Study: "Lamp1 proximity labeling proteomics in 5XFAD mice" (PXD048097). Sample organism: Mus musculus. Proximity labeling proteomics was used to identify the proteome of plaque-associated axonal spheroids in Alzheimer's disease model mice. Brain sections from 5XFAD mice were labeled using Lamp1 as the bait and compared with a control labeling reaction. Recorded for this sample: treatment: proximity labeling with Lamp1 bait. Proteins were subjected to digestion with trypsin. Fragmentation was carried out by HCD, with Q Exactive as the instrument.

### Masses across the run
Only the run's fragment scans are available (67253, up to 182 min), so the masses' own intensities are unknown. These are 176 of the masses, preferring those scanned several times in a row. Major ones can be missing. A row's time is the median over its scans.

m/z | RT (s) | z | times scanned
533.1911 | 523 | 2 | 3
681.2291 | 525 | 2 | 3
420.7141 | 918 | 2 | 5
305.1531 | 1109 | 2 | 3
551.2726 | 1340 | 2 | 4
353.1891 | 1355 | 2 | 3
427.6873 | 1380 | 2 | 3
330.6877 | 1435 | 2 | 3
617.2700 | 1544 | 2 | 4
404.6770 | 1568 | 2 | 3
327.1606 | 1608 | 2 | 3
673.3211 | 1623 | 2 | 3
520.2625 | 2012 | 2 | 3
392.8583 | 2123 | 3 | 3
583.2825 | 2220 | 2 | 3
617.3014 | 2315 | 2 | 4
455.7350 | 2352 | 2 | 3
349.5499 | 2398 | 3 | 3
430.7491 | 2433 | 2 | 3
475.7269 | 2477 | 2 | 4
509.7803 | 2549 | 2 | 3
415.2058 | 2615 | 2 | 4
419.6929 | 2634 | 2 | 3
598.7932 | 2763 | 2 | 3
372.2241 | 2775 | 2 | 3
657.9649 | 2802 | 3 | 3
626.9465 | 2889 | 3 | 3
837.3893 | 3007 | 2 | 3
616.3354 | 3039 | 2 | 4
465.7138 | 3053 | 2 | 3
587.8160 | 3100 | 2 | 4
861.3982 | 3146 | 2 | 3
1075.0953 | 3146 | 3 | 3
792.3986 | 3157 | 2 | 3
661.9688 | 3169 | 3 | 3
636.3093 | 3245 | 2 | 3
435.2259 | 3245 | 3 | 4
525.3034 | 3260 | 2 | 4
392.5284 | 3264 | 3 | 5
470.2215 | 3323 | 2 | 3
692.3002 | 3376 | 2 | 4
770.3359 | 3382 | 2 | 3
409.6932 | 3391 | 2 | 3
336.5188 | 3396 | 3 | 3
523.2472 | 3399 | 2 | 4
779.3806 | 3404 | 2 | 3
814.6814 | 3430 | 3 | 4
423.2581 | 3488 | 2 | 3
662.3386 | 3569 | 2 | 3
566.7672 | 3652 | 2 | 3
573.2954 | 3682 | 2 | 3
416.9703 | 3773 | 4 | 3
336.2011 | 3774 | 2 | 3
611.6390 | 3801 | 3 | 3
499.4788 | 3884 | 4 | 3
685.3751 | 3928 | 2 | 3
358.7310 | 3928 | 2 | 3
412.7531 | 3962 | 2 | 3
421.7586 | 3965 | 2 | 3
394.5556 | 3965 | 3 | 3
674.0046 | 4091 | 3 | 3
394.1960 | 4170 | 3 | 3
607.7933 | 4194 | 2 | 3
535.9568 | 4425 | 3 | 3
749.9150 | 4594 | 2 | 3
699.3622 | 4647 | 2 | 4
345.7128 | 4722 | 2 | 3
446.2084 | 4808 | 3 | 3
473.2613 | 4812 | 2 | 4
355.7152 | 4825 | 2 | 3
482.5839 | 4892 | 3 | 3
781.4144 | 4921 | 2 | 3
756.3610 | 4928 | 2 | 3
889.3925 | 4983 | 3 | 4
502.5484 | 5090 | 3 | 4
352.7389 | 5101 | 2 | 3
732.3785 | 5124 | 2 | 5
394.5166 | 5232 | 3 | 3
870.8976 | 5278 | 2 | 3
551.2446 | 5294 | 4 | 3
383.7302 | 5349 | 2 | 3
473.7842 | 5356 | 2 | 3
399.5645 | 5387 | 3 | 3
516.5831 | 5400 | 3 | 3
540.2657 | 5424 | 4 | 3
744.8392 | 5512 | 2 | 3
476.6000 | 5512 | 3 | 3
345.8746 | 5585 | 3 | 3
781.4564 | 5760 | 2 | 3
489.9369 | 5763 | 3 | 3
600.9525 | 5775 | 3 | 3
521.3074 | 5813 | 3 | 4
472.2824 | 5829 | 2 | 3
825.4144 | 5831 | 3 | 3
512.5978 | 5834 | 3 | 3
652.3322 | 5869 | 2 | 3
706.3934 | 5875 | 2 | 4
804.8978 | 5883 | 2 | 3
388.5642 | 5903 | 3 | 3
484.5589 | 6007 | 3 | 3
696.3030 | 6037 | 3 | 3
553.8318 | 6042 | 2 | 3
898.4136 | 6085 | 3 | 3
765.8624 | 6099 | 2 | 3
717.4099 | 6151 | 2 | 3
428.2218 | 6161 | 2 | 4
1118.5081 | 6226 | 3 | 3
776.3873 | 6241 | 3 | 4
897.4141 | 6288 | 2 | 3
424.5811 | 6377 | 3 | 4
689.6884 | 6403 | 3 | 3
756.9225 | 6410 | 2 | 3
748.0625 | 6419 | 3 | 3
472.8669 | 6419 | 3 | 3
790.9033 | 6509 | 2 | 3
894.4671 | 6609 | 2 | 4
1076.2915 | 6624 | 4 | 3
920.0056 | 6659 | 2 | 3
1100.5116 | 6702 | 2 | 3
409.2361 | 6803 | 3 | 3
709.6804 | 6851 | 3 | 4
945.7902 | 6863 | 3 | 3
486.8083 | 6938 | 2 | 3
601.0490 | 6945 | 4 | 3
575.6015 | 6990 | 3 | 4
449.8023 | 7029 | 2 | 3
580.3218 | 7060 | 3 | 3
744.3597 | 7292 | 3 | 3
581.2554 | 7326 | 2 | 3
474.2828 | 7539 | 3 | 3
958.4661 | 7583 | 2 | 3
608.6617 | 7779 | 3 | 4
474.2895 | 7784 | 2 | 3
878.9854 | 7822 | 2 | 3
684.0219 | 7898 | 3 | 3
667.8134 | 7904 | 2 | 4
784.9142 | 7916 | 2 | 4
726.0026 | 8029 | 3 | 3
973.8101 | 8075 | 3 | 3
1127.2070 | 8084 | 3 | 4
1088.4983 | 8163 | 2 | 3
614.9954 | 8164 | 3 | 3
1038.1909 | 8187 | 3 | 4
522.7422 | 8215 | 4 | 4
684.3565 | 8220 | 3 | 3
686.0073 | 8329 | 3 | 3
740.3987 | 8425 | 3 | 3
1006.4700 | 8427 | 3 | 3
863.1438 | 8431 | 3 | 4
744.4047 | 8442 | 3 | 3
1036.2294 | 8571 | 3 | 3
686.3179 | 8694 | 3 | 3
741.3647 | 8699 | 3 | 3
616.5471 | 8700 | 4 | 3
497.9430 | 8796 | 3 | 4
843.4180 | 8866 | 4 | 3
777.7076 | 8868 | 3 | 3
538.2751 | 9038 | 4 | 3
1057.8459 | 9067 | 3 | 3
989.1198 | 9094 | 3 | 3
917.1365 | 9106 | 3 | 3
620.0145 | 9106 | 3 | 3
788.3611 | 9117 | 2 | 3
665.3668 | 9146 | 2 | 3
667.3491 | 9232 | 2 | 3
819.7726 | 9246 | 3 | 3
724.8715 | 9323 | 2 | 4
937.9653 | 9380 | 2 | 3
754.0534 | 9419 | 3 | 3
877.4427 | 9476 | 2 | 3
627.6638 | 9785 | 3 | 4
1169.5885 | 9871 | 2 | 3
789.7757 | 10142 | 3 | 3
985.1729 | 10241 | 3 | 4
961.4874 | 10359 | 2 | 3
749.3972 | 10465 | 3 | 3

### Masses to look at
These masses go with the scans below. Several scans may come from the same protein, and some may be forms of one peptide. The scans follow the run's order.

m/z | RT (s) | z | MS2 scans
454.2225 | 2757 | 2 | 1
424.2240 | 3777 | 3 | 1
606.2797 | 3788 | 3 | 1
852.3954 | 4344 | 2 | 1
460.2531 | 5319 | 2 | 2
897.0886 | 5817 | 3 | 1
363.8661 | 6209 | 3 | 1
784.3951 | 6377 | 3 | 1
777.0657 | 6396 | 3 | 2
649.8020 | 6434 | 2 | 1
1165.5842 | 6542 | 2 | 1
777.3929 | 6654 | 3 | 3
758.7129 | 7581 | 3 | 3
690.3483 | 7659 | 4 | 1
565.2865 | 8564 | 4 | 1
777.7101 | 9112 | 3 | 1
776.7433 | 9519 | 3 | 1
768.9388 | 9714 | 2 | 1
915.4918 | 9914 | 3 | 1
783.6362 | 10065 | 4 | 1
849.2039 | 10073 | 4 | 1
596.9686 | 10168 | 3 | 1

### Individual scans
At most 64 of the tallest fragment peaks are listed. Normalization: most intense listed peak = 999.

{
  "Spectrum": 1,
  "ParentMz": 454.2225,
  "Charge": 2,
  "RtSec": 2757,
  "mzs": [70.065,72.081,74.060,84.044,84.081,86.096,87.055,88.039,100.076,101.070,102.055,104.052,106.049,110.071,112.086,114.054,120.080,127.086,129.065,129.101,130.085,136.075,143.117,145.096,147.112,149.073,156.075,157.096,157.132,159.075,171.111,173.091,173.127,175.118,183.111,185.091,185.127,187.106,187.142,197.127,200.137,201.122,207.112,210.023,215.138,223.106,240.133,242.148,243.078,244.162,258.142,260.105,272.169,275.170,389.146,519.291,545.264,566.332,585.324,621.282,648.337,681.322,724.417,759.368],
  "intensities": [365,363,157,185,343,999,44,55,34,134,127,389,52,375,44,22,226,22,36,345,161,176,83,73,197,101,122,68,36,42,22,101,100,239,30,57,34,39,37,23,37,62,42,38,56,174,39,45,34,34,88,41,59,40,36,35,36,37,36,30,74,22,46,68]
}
Matched peaks: 147.112 = y1 +K, 275.170 = y2 +Q, 519.291 = y4 +ML, 648.337 = y5 +E, 260.105 = b2 +MQ, 389.146 = b3 +E, 129.101 = y1-H2O, 130.085 = y1-NH3, 258.142 = y2-NH3, 759.368 = y6-NH3, 243.078 = b2-NH3, 84.044 = imm. E-H2O, 84.081 = imm. K-NH3, 86.096 = imm. L/I, 101.070 = imm. Q, 102.055 = imm. E, 104.052 = imm. M
Putative peptide: MQEMLQK
Certainty: 60%

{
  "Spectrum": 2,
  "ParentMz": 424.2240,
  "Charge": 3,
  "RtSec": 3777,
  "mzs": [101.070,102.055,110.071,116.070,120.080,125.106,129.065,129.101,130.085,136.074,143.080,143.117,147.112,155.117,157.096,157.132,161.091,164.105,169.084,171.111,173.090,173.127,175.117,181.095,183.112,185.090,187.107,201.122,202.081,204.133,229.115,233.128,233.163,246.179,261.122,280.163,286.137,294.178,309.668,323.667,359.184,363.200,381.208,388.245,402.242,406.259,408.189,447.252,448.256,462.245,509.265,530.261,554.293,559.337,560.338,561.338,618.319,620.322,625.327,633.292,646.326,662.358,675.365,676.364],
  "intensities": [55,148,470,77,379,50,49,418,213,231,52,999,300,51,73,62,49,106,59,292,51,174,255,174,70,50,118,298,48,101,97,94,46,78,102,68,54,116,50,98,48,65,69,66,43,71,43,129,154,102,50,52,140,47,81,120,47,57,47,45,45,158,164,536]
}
Matched peaks: 147.112 = y1 +K, 554.293 = y4 +YLM, 625.327 = y5 +A, 646.326 = b6, 129.101 = y1-H2O, 130.085 = y1-NH3, 261.122 = y2-NH3, 136.074 = imm. Y
Putative peptide: SATLC(cam)LAYLMK
Certainty: 45%
Other candidates: SATLC(cam)IAYLMK, 45%

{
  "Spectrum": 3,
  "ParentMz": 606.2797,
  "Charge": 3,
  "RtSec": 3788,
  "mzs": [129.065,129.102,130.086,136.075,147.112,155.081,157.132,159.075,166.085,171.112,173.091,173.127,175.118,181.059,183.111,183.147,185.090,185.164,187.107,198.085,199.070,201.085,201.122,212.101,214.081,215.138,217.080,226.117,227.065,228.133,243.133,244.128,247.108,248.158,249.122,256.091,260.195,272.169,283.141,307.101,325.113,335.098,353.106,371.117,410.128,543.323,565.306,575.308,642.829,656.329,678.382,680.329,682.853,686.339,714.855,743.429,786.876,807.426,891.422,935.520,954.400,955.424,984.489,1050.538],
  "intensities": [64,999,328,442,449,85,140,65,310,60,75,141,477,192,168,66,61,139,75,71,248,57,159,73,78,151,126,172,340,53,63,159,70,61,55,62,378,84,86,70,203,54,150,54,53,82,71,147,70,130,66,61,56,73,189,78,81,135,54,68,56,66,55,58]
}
Matched peaks: 147.112 = y1 +K, 260.195 = y2 +I, 678.382 = y6, 807.426 = y7 +E, 935.520 = y8 +K, 1050.538 = y9 +D, 642.829 = y11++ +AY, 686.339 = y12++ +S, 714.855 = y13++ +G, 786.876 = y15++ +GS, 129.102 = y1-H2O, 130.086 = y1-NH3, 743.429 = y7-CH4SO, 682.853 = y13-CH4SO++, 227.065 = b2-H2O, 371.117 = b4-H2O, 217.080 = a2, 136.075 = imm. Y
Putative peptide: EDGSGSAYDKESM(ox)AIIK
Certainty: 99%

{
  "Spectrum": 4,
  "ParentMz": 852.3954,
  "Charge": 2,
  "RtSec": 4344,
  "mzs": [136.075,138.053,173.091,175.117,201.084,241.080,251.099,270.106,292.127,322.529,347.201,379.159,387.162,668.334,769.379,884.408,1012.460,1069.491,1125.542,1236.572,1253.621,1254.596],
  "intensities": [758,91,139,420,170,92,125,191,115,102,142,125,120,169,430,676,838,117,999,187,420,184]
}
Matched peaks: 175.117 = y1 +R, 347.201 = y3 +TA, 668.334 = y6 +TGY, 769.379 = y7 +T, 884.408 = y8 +D, 1012.460 = y9 +Q, 1125.542 = y10 +L, 1253.621 = y11 +Q, 201.084 = b2 +EA, 1236.572 = y11-NH3, 270.106 = b3-H2O, 173.091 = a2, 251.099 = internal SY, 292.127 = internal YQ, 379.159 = internal SYQ, 136.075 = imm. Y
Putative peptide: EASYQLQDTTGYTAR
Certainty: 99%

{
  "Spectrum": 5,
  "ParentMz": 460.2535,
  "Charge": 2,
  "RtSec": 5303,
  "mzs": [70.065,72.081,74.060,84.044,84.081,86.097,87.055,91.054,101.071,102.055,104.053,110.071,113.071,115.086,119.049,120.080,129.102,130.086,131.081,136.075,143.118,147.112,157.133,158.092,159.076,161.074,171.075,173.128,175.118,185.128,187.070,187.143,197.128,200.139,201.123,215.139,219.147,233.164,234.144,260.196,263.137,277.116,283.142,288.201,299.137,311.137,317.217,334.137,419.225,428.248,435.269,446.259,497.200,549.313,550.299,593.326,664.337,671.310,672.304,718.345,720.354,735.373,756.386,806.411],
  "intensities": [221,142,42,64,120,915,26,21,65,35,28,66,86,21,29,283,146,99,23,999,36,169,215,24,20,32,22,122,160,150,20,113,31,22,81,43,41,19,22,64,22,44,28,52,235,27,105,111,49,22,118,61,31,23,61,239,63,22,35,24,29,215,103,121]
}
Matched peaks: 175.118 = y1 +R, 288.201 = y2 +L, 435.269 = y3 +F, 550.299 = y4 +D, 664.337 = y5 +N, 735.373 = y6 +A, 806.411 = y7 +A, 185.128 = b2 +LA, 158.092 = y1-NH3, 718.345 = y6-NH3, 157.133 = a2, 86.097 = imm. L/I, 87.055 = imm. N, 120.080 = imm. F
Putative peptide: LAANDFLR
Certainty: 99%
Likely interfering peptide: YYFEGIK (2+), giving 147.112 = y1, 260.196 = y2, 317.217 = y3, 446.259 = y4, 593.326 = y5, 756.386 = y6

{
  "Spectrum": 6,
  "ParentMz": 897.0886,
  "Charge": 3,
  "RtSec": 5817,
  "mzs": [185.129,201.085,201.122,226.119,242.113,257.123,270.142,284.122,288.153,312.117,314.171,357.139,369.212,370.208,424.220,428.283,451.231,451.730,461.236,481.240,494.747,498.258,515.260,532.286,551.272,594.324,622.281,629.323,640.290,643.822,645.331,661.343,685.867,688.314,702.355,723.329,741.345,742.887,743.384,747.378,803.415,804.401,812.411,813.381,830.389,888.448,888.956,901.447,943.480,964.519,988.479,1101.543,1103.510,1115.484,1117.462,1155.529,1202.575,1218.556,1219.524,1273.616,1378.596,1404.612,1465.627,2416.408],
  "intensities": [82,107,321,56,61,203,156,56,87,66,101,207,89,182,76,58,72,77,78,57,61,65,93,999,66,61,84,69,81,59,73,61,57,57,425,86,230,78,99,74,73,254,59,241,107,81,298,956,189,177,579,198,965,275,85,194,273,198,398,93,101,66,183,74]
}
Matched peaks: 532.286 = y4, 747.378 = y6 +SQ, 804.401 = y7 +G, 901.447 = y8 +P, 451.231 = y8++, 988.479 = y9 +S, 494.747 = y9++, 1103.510 = y10 +D, 1202.575 = y11 +V, 1273.616 = y12 +A, 830.389 = y25+++, 201.122 = b2 +TV, 288.153 = b3 +S, 688.314 = b7, 1115.484 = b12, 515.260 = y4-NH3, 270.142 = b3-H2O, 369.212 = b4-H2O, 498.258 = b5-H2O, 741.345 = b8-H2O, 226.119 = internal QP, 242.113 = internal PGS, 284.122 = internal DAP, 357.139 = internal PGSD, 451.730 = y8++ M+1
Putative peptide: TVSVEGDAPGSDLSTAVDSPGSQPPYR
Certainty: 90%

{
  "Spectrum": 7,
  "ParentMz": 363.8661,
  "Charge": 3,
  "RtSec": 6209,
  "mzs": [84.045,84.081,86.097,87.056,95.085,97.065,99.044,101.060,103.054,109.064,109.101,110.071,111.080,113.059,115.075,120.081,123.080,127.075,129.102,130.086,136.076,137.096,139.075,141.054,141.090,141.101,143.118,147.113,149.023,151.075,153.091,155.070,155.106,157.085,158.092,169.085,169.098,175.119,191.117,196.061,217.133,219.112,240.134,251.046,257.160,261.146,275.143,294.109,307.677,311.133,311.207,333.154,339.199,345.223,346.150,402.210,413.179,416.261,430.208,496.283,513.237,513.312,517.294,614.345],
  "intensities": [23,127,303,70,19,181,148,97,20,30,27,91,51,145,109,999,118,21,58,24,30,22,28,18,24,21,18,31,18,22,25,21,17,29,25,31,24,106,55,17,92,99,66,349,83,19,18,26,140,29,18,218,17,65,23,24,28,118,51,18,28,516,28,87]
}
Matched peaks: 175.119 = y1 +R, 345.223 = y3 +AV, 416.261 = y4 +A, 513.312 = y5 +P, 257.160 = y5++, 219.112 = b2 +FA, 333.154 = b3 +N, 430.208 = b4 +P, 158.092 = y1-NH3, 496.283 = y5-NH3, 413.179 = b4-NH3, 191.117 = a2, 402.210 = a4, 141.101 = internal PA-CO, 169.098 = internal PA, 240.134 = internal PAA, 339.199 = internal PAAV, 87.056 = imm. N, 120.081 = imm. F
Putative peptide: FANPFPAAVR
Certainty: 99%

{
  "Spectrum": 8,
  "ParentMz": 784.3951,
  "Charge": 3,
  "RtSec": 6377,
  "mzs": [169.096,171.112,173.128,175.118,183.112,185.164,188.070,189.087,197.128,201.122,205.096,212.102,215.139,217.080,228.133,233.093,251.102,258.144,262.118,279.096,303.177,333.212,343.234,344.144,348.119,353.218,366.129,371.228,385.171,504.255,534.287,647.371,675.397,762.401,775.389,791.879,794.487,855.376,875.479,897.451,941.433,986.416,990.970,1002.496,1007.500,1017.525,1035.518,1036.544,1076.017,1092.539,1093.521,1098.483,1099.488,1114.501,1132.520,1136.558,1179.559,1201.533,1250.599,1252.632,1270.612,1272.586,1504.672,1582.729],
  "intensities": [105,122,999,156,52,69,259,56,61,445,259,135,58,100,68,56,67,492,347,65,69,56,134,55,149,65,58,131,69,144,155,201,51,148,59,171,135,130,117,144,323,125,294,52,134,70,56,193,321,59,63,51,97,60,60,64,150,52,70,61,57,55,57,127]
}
Matched peaks: nothing assigned
Putative peptide: unassigned

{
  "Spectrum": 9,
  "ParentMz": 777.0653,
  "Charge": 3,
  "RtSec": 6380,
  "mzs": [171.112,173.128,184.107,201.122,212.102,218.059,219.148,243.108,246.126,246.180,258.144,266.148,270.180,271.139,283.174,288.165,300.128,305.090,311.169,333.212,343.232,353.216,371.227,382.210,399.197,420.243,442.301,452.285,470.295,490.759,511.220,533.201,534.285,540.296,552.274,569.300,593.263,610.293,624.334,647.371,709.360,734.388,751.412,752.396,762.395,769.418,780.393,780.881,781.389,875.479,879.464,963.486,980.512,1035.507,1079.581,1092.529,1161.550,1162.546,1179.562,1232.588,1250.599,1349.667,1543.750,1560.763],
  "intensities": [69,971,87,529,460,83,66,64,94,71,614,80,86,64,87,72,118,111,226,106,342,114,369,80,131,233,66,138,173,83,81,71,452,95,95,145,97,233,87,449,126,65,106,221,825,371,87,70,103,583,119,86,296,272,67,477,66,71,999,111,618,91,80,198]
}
Matched peaks: 246.180 = y2 +VK, 333.212 = y3 +S, 420.243 = y4 +S, 534.285 = y5 +N, 647.371 = y6 +I, 762.395 = y7 +D, 875.479 = y8 +L, 1035.507 = y9 +C(cam), 1092.529 = y10 +G, 1179.562 = y11 +S, 1250.599 = y12 +A, 1349.667 = y13 +V, 1560.763 = y15 +PN, 780.881 = y15++, 201.122 = b2 +TV, 258.144 = b3 +G, 371.227 = b4 +I, 470.295 = b5 +V, 769.418 = b8 +GNQ, 980.512 = b10 +PN, 1079.581 = b11 +V, 1161.550 = y11-H2O, 1162.546 = y11-NH3, 1232.588 = y12-H2O, 353.216 = b4-H2O, 452.285 = b5-H2O, 624.334 = b7-NH3, 751.412 = b8-H2O, 752.396 = b8-NH3, 963.486 = b10-NH3, 173.128 = a2, 343.232 = a4, 442.301 = a5, 171.112 = internal GI, 184.107 = internal PN-CO, 212.102 = internal PN, 218.059 = internal GC(cam), 243.108 = internal NQ, 270.180 = internal VGI, 271.139 = internal VGN, 300.128 = internal GNQ, 305.090 = internal SGC(cam), 311.169 = internal PNV, 382.210 = internal PNVA, 399.197 = internal VGNQ, 781.389 = y15++ M+1
Putative peptide: TVGIVGNQPNVASGC(cam)LDINSSVK
Certainty: 99%

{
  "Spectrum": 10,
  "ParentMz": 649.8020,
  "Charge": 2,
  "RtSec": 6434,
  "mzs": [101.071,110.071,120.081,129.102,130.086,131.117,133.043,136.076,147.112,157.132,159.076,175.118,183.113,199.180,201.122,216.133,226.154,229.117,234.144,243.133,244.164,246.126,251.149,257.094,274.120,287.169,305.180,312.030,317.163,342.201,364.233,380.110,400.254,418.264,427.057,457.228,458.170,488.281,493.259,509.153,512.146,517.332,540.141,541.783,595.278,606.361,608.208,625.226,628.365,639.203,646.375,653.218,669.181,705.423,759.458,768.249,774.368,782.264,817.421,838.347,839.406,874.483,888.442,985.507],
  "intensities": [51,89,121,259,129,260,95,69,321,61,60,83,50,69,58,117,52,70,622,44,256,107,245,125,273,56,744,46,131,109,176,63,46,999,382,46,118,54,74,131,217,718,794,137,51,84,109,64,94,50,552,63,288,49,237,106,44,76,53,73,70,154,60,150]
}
Matched peaks: 147.112 = y1 +K, 234.144 = y2 +S, 305.180 = y3 +A, 418.264 = y4 +L, 517.332 = y5 +V, 646.375 = y6 +E, 759.458 = y7 +L, 874.483 = y8 +D, 274.120 = b2 +IC(cam), 540.141 = b4 +C(triox)D, 653.218 = b5 +L, 782.264 = b6 +E, 129.102 = y1-H2O, 130.086 = y1-NH3, 216.133 = y2-H2O, 287.169 = y3-H2O, 400.254 = y4-H2O, 628.365 = y6-H2O, 246.126 = a2, 512.146 = a4, 625.226 = a5, 159.076 = internal AS, 201.122 = internal DL-CO, 229.117 = internal DL, 243.133 = internal LE, 312.030 = internal C(cam)C(triox), 342.201 = internal LEV, 380.110 = internal C(triox)DL, 427.057 = internal C(cam)C(triox)D, 457.228 = internal DLEV, 509.153 = internal C(triox)DLE, 133.043 = imm. C(cam)
Putative peptide: IC(cam)C(triox)DLEVLASK
Certainty: 90%

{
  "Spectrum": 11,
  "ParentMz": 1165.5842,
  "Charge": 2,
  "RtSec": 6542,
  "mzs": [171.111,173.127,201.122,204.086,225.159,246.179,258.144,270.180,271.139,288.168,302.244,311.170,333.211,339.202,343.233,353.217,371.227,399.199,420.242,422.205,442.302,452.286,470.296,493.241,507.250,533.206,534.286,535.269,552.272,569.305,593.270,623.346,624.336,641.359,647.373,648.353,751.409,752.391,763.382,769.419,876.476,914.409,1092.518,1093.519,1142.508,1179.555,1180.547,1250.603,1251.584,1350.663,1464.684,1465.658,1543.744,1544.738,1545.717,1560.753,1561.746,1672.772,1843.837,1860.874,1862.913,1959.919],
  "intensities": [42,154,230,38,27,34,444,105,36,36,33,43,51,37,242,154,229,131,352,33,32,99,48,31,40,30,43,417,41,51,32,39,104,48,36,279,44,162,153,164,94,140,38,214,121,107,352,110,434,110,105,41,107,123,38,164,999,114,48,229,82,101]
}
Relative to scan 9, this peptide measures about 0.98 Da heavier. Shared peaks include that scan's b2, b3, b4, b5, b8, y2, y3 and y4. Shifted by that mass: scan 9's y5 to 535.269, y6 to 648.353, y7 to 763.382, y10 to 1093.519, y11 to 1180.547.
Matched peaks: 246.179 = y2 +VK, 333.211 = y3 +S, 420.242 = y4 +S, 535.269 = y5 +N(deam), 648.353 = y6 +I, 763.382 = y7 +D, 1093.519 = y10 +GC(cam)L, 1180.547 = y11 +S, 1251.584 = y12 +A, 1350.663 = y13 +V, 1464.684 = y14 +N, 1561.746 = y15 +P, 1860.874 = y18 +GNQ, 1959.919 = y19 +V, 201.122 = b2 +TV, 258.144 = b3 +G, 371.227 = b4 +I, 470.296 = b5 +V, 641.359 = b7 +GN, 769.419 = b8 +Q, 1543.744 = y15-H2O, 1544.738 = y15-NH3, 1672.772 = y16-NH3, 1843.837 = y18-NH3, 353.217 = b4-H2O, 452.286 = b5-H2O, 623.346 = b7-H2O, 624.336 = b7-NH3, 751.409 = b8-H2O, 752.391 = b8-NH3, 173.127 = a2, 343.233 = a4, 442.302 = a5, 171.111 = internal GI, 270.180 = internal VGI, 271.139 = internal VGN, 311.170 = internal PNV, 399.199 = internal VGNQ
Putative peptide: TVGIVGNQPNVASGC(cam)LDIN(deam)SSVK
Certainty: 98%

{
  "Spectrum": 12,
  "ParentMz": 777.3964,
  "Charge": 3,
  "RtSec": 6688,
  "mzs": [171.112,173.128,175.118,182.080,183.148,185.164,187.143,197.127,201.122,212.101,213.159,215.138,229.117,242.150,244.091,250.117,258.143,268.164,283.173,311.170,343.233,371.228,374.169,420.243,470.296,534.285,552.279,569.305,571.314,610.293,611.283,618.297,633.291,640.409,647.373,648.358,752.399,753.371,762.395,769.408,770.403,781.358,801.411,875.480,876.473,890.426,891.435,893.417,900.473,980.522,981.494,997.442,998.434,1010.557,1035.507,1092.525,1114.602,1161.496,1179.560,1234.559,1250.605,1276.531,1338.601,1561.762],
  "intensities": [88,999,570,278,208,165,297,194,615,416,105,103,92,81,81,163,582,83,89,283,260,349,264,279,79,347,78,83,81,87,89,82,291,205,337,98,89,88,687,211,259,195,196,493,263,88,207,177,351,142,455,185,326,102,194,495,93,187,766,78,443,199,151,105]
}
Matched peaks: 420.243 = y4, 534.285 = y5 +N, 647.373 = y6 +I, 762.395 = y7 +D, 875.480 = y8 +L, 1035.507 = y9 +C(cam), 1092.525 = y10 +G, 1179.560 = y11 +S, 1250.605 = y12 +A, 201.122 = b2 +TV, 258.143 = b3 +G, 371.228 = b4 +I, 470.296 = b5 +V, 770.403 = b8 +GN(deam)Q, 981.494 = b10 +PN, 893.417 = y17-H2O++, 753.371 = b8-NH3, 173.128 = a2, 343.233 = a4, 171.112 = internal GI, 185.164 = internal IV-CO, 212.101 = internal PN, 213.159 = internal IV, 229.117 = internal LD, 244.091 = internal N(deam)Q, 311.170 = internal PNV
Putative peptide: TVGIVGN(deam)QPNVASGC(cam)LDINSSVK
Certainty: 40%
Other candidates: TVGIVGNQ(deam)PNVASGC(cam)LDINSSVK, 35%; TVGIVGNQPN(deam)VASGC(cam)LDINSSVK, 10%; TVGIVGNQPNVASGC(cam)LDINSSVK isolated at M+1, 10%

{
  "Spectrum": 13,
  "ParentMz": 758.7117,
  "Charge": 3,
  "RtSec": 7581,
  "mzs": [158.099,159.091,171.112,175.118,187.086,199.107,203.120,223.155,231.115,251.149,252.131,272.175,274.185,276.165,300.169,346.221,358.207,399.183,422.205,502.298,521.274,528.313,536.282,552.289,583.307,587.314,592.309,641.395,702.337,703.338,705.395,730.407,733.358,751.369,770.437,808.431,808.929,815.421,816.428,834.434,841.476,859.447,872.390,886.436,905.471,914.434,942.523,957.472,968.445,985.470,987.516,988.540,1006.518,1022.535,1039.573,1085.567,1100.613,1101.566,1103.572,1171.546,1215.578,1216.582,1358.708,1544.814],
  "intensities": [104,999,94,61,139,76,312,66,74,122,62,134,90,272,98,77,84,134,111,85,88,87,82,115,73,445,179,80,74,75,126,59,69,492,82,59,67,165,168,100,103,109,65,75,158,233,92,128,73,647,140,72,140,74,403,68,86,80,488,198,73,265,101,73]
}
Matched peaks: 422.205 = y4, 521.274 = y5 +V, 592.309 = y6 +A, 705.395 = y7 +I, 834.434 = y8 +E, 905.471 = y9 +A, 1006.518 = y10 +T, 1103.572 = y11 +P, 552.289 = y11++, 251.149 = b2 +HL, 536.282 = b5 +LGD, 751.369 = b7 +TN, 914.434 = b8 +Y, 985.470 = b9 +A, 1171.546 = b10 +W, 358.207 = y4-CH4SO, 528.313 = y6-CH4SO, 641.395 = y7-CH4SO, 770.437 = y8-CH4SO, 816.428 = y8-H2O, 841.476 = y9-CH4SO, 942.523 = y10-CH4SO, 1039.573 = y11-CH4SO, 1085.567 = y11-H2O, 346.221 = b3-H2O, 733.358 = b7-H2O, 968.445 = b9-NH3, 223.155 = a2, 886.436 = a8, 957.472 = a9, 171.112 = internal LG, 199.107 = internal PT, 399.183 = internal PTAE, 583.307 = internal PTAEIA, 159.091 = imm. W
Putative peptide: HLLGDTNYAWPTAEIAVM(ox)GAK
Certainty: 99%

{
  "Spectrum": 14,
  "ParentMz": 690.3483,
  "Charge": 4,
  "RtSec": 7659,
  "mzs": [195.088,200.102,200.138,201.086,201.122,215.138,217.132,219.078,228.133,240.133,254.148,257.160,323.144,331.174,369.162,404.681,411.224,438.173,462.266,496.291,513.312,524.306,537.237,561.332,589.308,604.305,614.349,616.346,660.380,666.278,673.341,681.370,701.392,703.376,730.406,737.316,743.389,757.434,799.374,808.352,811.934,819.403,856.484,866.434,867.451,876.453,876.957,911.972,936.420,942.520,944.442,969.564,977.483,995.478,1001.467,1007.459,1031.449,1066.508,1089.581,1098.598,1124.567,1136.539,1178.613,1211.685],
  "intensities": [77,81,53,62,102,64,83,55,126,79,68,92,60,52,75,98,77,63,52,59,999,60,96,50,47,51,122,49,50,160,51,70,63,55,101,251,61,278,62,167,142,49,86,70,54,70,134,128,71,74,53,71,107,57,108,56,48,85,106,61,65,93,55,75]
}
Matched peaks: 513.312 = y5, 257.160 = y5++, 660.380 = y6 +F, 757.434 = y7 +P, 942.520 = y9 +AN, 1089.581 = y10 +F, 616.346 = y11++ +K(me), 730.406 = y13++ +VE, 811.934 = y14++ +Y, 876.453 = y15++ +E, 911.972 = y16++ +A, 195.088 = b2 +GH, 323.144 = b3 +Q, 438.173 = b4 +D, 537.237 = b5 +V, 666.278 = b6 +E, 737.316 = b7 +A, 369.162 = b7++, 808.352 = b8 +A, 404.681 = b8++, 936.420 = b9 +Q, 1007.459 = b10 +A, 944.442 = b17++, 1001.467 = b18++ +N, 496.291 = y5-NH3, 867.451 = y15-H2O++, 200.102 = internal AQ, 201.086 = internal EA, 240.133 = internal PAA, 876.957 = y15++ M+1
Putative peptide: GHQDVEAAQAEYVEK(me)FANPFPAAVR
Certainty: 85%

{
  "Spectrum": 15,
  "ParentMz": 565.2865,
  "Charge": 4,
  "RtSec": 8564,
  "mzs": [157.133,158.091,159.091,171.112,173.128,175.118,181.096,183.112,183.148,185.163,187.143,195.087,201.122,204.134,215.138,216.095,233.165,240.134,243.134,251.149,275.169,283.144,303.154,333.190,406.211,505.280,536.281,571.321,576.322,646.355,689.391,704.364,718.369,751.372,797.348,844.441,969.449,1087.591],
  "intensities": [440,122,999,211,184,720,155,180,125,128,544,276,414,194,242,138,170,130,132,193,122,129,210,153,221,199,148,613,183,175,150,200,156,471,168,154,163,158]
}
Compared with scan 13, this peptide measures about 16.00 Da lighter. The peaks in common include scan 13's b2, b5 and b7. Moved by the same mass: scan 13's y4 to 406.211, y5 to 505.280, y6 to 576.322, y7 to 689.391, y11 to 1087.591.
Matched peaks: 275.169 = y3 +GAK, 406.211 = y4 +M, 505.280 = y5 +V, 576.322 = y6 +A, 689.391 = y7 +I, 1087.591 = y11, 251.149 = b2 +HL, 536.281 = b5 +LGD, 751.372 = b7 +TN, 201.122 = y2-NH3, 159.091 = imm. W
Putative peptide: HLLGDTNYAWPTAEIAVMGAK
Certainty: 90%

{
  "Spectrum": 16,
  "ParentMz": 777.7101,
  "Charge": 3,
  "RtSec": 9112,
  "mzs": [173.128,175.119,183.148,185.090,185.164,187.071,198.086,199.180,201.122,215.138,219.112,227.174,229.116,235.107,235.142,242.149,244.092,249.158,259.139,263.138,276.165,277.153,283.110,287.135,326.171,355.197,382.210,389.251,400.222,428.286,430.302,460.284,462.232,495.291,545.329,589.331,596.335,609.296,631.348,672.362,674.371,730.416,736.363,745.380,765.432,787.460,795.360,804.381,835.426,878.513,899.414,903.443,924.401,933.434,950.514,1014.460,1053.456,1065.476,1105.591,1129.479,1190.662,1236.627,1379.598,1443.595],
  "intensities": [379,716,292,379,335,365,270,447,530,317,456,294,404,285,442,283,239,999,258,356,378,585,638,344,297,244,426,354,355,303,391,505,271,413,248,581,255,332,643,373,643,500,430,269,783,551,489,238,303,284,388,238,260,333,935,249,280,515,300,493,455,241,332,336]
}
Matched peaks: 175.119 = y1 +R, 276.165 = y2 +T, 389.251 = y3 +L, 460.284 = y4 +A, 589.331 = y5 +E, 736.363 = y6 +M(ox), 899.414 = y7 +Y, 1014.460 = y8 +D, 1129.479 = y9 +D, 1443.595 = y12 +DAQ, 287.135 = b4, 400.222 = b5 +L, 259.139 = y2-NH3, 672.362 = y6-CH4SO, 835.426 = y7-CH4SO, 1065.476 = y9-CH4SO, 1379.598 = y12-CH4SO, 198.086 = b3-H2O, 382.210 = b5-H2O, 495.291 = b6-H2O, 242.149 = internal GAL
Putative peptide: GTGALIYVIDAQDDYM(ox)EALTR
Certainty: 99%

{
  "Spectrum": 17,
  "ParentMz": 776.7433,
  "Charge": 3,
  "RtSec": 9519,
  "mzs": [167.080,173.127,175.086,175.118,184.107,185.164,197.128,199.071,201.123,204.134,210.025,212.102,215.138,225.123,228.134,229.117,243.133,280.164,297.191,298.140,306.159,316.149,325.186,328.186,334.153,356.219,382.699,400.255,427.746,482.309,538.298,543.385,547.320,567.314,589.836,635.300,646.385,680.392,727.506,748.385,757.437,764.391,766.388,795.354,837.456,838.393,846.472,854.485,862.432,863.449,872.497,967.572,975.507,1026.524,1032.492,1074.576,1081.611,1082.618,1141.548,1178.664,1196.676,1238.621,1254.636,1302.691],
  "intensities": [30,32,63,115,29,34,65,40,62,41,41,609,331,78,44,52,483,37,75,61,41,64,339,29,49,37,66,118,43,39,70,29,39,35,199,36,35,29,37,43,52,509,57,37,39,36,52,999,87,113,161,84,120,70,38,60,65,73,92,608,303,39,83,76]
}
Matched peaks: 175.118 = y1 +R, 538.298 = y4 +TVY, 764.391 = y6 +PE, 382.699 = y6++, 863.449 = y7 +V, 1026.524 = y8 +Y, 1141.548 = y9 +D, 1254.636 = y10 +L, 635.300 = b5, 748.385 = b6 +L, 862.432 = b7 +N, 975.507 = b8 +L, 1074.576 = b9 +V, 1302.691 = b11 +LD, 328.186 = internal VLD
Putative peptide: KDEVYLNLVLDYVPETVYR
Certainty: 99%

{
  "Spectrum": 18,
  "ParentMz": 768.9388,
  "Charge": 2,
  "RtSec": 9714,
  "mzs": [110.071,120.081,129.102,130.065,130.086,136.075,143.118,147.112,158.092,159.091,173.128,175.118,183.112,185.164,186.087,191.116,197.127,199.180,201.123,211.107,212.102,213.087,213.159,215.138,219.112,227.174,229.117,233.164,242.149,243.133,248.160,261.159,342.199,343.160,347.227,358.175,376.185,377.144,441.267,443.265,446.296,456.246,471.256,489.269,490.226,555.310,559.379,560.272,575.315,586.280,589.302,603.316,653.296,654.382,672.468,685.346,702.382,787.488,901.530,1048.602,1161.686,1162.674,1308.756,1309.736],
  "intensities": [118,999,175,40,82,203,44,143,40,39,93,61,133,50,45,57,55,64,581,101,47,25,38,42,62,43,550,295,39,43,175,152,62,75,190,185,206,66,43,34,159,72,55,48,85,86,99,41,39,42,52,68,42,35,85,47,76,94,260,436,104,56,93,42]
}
Matched peaks: 147.112 = y1 +K, 248.160 = y2 +T, 347.227 = y3 +V, 446.296 = y4 +V, 559.379 = y5 +L, 672.468 = y6 +L, 787.488 = y7 +D, 901.530 = y8 +N, 1048.602 = y9 +F, 1161.686 = y10 +L, 1308.756 = y11 +F, 229.117 = b2 +EV, 376.185 = b3 +F, 489.269 = b4 +L, 129.102 = y1-H2O, 130.086 = y1-NH3, 211.107 = b2-H2O, 358.175 = b3-H2O, 471.256 = b4-H2O, 201.123 = a2, 185.164 = internal LV-CO, 199.180 = internal LL-CO, 213.159 = internal LV, 227.174 = internal LL, 233.164 = internal FL-CO, 261.159 = internal FL, 342.199 = internal DLL, 343.160 = internal NDL, 377.144 = internal FND, 441.267 = internal DLLV, 456.246 = internal NDLL, 490.226 = internal LFND, 120.081 = imm. F
Putative peptide: EVFLFNDLLVVTK
Certainty: 99%

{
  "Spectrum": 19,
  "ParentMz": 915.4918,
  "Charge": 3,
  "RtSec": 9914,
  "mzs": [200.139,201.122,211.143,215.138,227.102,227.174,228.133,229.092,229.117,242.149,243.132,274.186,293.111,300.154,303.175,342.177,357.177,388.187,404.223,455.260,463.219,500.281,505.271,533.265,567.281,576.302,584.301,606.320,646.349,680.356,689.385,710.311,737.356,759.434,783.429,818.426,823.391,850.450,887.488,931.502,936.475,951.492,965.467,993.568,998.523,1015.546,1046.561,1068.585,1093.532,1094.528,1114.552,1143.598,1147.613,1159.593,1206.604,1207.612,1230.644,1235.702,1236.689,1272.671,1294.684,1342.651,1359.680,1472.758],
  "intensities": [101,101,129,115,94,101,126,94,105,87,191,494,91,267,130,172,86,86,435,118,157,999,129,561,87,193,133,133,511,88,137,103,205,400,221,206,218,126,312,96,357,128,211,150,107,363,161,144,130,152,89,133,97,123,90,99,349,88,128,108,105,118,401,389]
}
Matched peaks: 303.175 = y2 +QR, 404.223 = y3 +T, 533.265 = y4 +E, 646.349 = y5 +L, 759.434 = y6 +L, 887.488 = y7 +Q, 1015.546 = y8 +Q, 1143.598 = y9 +Q, 1230.644 = y10 +S, 1359.680 = y11 +E, 1472.758 = y12 +I, 850.450 = y14++ +NI, 300.154 = b3 +AVE, 463.219 = b4 +Y, 576.302 = b5 +L, 689.385 = b6 +L, 818.426 = b7 +E, 931.502 = b8 +L, 1159.593 = b10 +NN, 1272.671 = b11 +I, 998.523 = y8-NH3, 1342.651 = y11-NH3, 200.139 = internal LN-CO, 201.122 = internal VE-CO, 215.138 = internal LE-CO, 227.174 = internal LL, 228.133 = internal LN, 229.092 = internal NN, 229.117 = internal VE, 242.149 = internal QL, 243.132 = internal LE, 293.111 = internal EY, 342.177 = internal LNN, 357.177 = internal ELN, 455.260 = internal LNNI
Putative peptide: AVEYLLELNNIIESQQQLLETQR
Certainty: 90%

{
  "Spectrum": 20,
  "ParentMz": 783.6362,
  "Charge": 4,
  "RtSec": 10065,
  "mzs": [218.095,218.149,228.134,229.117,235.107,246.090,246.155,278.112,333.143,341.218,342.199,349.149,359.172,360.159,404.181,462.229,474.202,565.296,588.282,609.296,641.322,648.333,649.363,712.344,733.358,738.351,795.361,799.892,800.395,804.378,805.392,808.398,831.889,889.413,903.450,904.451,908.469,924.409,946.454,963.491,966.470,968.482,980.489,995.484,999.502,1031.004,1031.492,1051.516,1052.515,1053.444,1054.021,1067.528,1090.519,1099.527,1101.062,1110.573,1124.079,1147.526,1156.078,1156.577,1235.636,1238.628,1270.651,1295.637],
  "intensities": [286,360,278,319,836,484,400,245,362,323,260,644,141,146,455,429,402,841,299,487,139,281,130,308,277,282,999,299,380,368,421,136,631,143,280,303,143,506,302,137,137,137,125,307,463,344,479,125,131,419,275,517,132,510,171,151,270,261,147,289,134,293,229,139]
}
Matched peaks: 218.149 = y2 +AK, 565.296 = y5 +PSY, 712.344 = y6 +M(ox), 831.889 = y13++, 889.413 = y14++ +D, 995.484 = y16++ +VI, 1031.004 = y17++ +A, 1099.527 = y18++ +H, 733.358 = y18+++, 1156.078 = y19++ +I, 966.470 = y24+++, 235.107 = b2 +AY, 349.149 = b3 +N, 799.892 = b14++, 648.333 = y6-CH4SO, 808.398 = y7-NH3, 1067.528 = y18-CH4SO++, 1090.519 = y18-H2O++, 342.199 = internal LDI, 359.172 = internal NML, 360.159 = internal MLD, 474.202 = internal NMLD, 800.395 = b14++ M+1, 1156.577 = y19++ M+1
Putative peptide: AYNMLDIIHAVIDEREFFEIM(ox)PSYAK
Certainty: 90%
Likely interfering peptide: AFVHWYVGEGM(ox)EEGEFSEAR (3+), giving 246.155 = y2, 462.229 = y4, 609.296 = y5, 795.361 = y7, 804.378 = b6, 903.450 = b7, 1053.444 = y9

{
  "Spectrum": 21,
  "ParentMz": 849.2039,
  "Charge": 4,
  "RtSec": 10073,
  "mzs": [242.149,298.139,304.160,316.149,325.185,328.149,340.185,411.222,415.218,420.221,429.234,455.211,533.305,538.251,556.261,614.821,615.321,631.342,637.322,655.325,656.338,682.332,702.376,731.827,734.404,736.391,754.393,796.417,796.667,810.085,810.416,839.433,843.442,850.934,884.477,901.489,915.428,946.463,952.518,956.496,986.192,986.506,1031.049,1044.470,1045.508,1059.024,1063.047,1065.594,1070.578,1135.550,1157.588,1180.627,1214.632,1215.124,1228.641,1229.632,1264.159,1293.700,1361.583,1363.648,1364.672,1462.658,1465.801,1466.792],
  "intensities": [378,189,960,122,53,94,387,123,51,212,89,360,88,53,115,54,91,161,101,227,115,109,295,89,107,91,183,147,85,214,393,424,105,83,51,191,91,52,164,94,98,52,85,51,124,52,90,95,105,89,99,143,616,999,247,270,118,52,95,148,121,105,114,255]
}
Matched peaks: 304.160 = y2 +ER, 631.342 = y5 +VID, 702.376 = y6 +A, 839.433 = y7 +H, 420.221 = y7++, 952.518 = y8 +I, 1065.594 = y9 +I, 533.305 = y9++, 1180.627 = y10 +D, 1293.700 = y11 +L, 1214.632 = y21++, 810.085 = y21+++, 1264.159 = y22++ +V, 1157.588 = y20-NH3++, 298.139 = internal DTV-H2O, 316.149 = internal DTV, 340.185 = internal PEL, 415.218 = internal DTVV, 429.234 = internal LDTV, 455.211 = internal PELD, 556.261 = internal PELDT, 655.325 = internal PELDTV, 810.416 = y21+++ M+1, 1215.124 = y21++ M+1
Putative peptide: LVPELDTVVPLESSK(me)AYNMLDIIHAVIDER
Certainty: 30%
Other candidates: LVPELDTVVPLE(me)SSKAYNMLDIIHAVIDER, 5%

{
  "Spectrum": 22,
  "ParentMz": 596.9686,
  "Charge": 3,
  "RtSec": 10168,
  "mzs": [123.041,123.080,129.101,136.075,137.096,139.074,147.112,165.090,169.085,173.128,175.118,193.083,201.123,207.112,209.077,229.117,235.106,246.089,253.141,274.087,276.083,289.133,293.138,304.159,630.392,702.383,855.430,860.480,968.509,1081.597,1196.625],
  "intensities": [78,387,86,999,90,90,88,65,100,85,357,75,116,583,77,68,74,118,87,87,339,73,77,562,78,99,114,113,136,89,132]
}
Matched peaks: 175.118 = y1 +R, 304.159 = y2 +E, 702.383 = y6, 855.430 = y7 +H(ox), 968.509 = y8 +I, 1081.597 = y9 +I, 1196.625 = y10 +D, 235.106 = b2 +AY, 207.112 = a2, 201.123 = internal LD-CO, 229.117 = internal LD, 246.089 = internal NM, 136.075 = imm. Y
Putative peptide: AYNMLDIIH(ox)AVIDER
Certainty: 90%

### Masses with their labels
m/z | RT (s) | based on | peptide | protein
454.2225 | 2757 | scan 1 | MQEMLQK (uncertain) | -
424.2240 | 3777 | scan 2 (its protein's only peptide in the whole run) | SATLC(cam)LAYLMK (I or L uncertain) | Dusp21 (or a close relative) (rests on one peptide)
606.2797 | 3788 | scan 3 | EDGSGSAYDKESM(ox)AIIK | Rragc
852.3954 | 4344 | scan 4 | EASYQLQDTTGYTAR | Iqsec2
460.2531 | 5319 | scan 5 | LAANDFLR | Slc25a18
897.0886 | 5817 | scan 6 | TVSVEGDAPGSDLSTAVDSPGSQPPYR | a variant or close relative of Iqsec2
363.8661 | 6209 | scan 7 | FANPFPAAVR | Pccb
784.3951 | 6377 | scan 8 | unlabelled | -
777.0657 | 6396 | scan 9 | TVGIVGNQPNVASGC(cam)LDINSSVK | Pccb
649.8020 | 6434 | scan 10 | IC(cam)C(triox)DLEVLASK | Pccb
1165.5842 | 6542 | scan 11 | TVGIVGNQPNVASGC(cam)LDIN(deam)SSVK | Pccb
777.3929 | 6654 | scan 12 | TVGIVGN(deam)QPNVASGC(cam)LDINSSVK (modification uncertain) | Pccb
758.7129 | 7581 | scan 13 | HLLGDTNYAWPTAEIAVM(ox)GAK | Pccb
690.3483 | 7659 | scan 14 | GHQDVEAAQAEYVEK(me)FANPFPAAVR | Pccb
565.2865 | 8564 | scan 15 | HLLGDTNYAWPTAEIAVMGAK | Pccb
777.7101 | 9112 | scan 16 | GTGALIYVIDAQDDYM(ox)EALTR | Rragc
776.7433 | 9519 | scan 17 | KDEVYLNLVLDYVPETVYR | Gsk3b
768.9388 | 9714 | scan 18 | EVFLFNDLLVVTK | Iqsec2
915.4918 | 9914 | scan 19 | AVEYLLELNNIIESQQQLLETQR | Iqsec2
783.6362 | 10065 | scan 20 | AYNMLDIIHAVIDEREFFEIM(ox)PSYAK | Pccb
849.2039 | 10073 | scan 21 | LVPELDTVVPLESSK(me)AYNMLDIIHAVIDER (only a guess) | Pccb, if the peptide is right
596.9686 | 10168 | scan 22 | AYNMLDIIH(ox)AVIDER | Pccb

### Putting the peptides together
- Scans 3 and 16: 2 peptides of Ras-related GTP-binding protein C (Rragc, Q99K70). These scans cover residues 135-155 and 302-318 of its 398 residues.
- Scans 4, 6, 18 and 19: 4 peptides of IQ motif and SEC7 domain-containing protein 2 (Iqsec2, Q5DU25) or of its close relatives.
- Scans 7, 9, 10, 11, 12, 13, 14, 15, 20 and 22: 7 peptides of Propionyl-CoA carboxylase beta chain, mitochondrial (Pccb, Q99MN9). These scans cover residues 315-340, 353-375, 448-468, 477-501 and 517-527 of its 541 residues. Scan 21 may belong here too.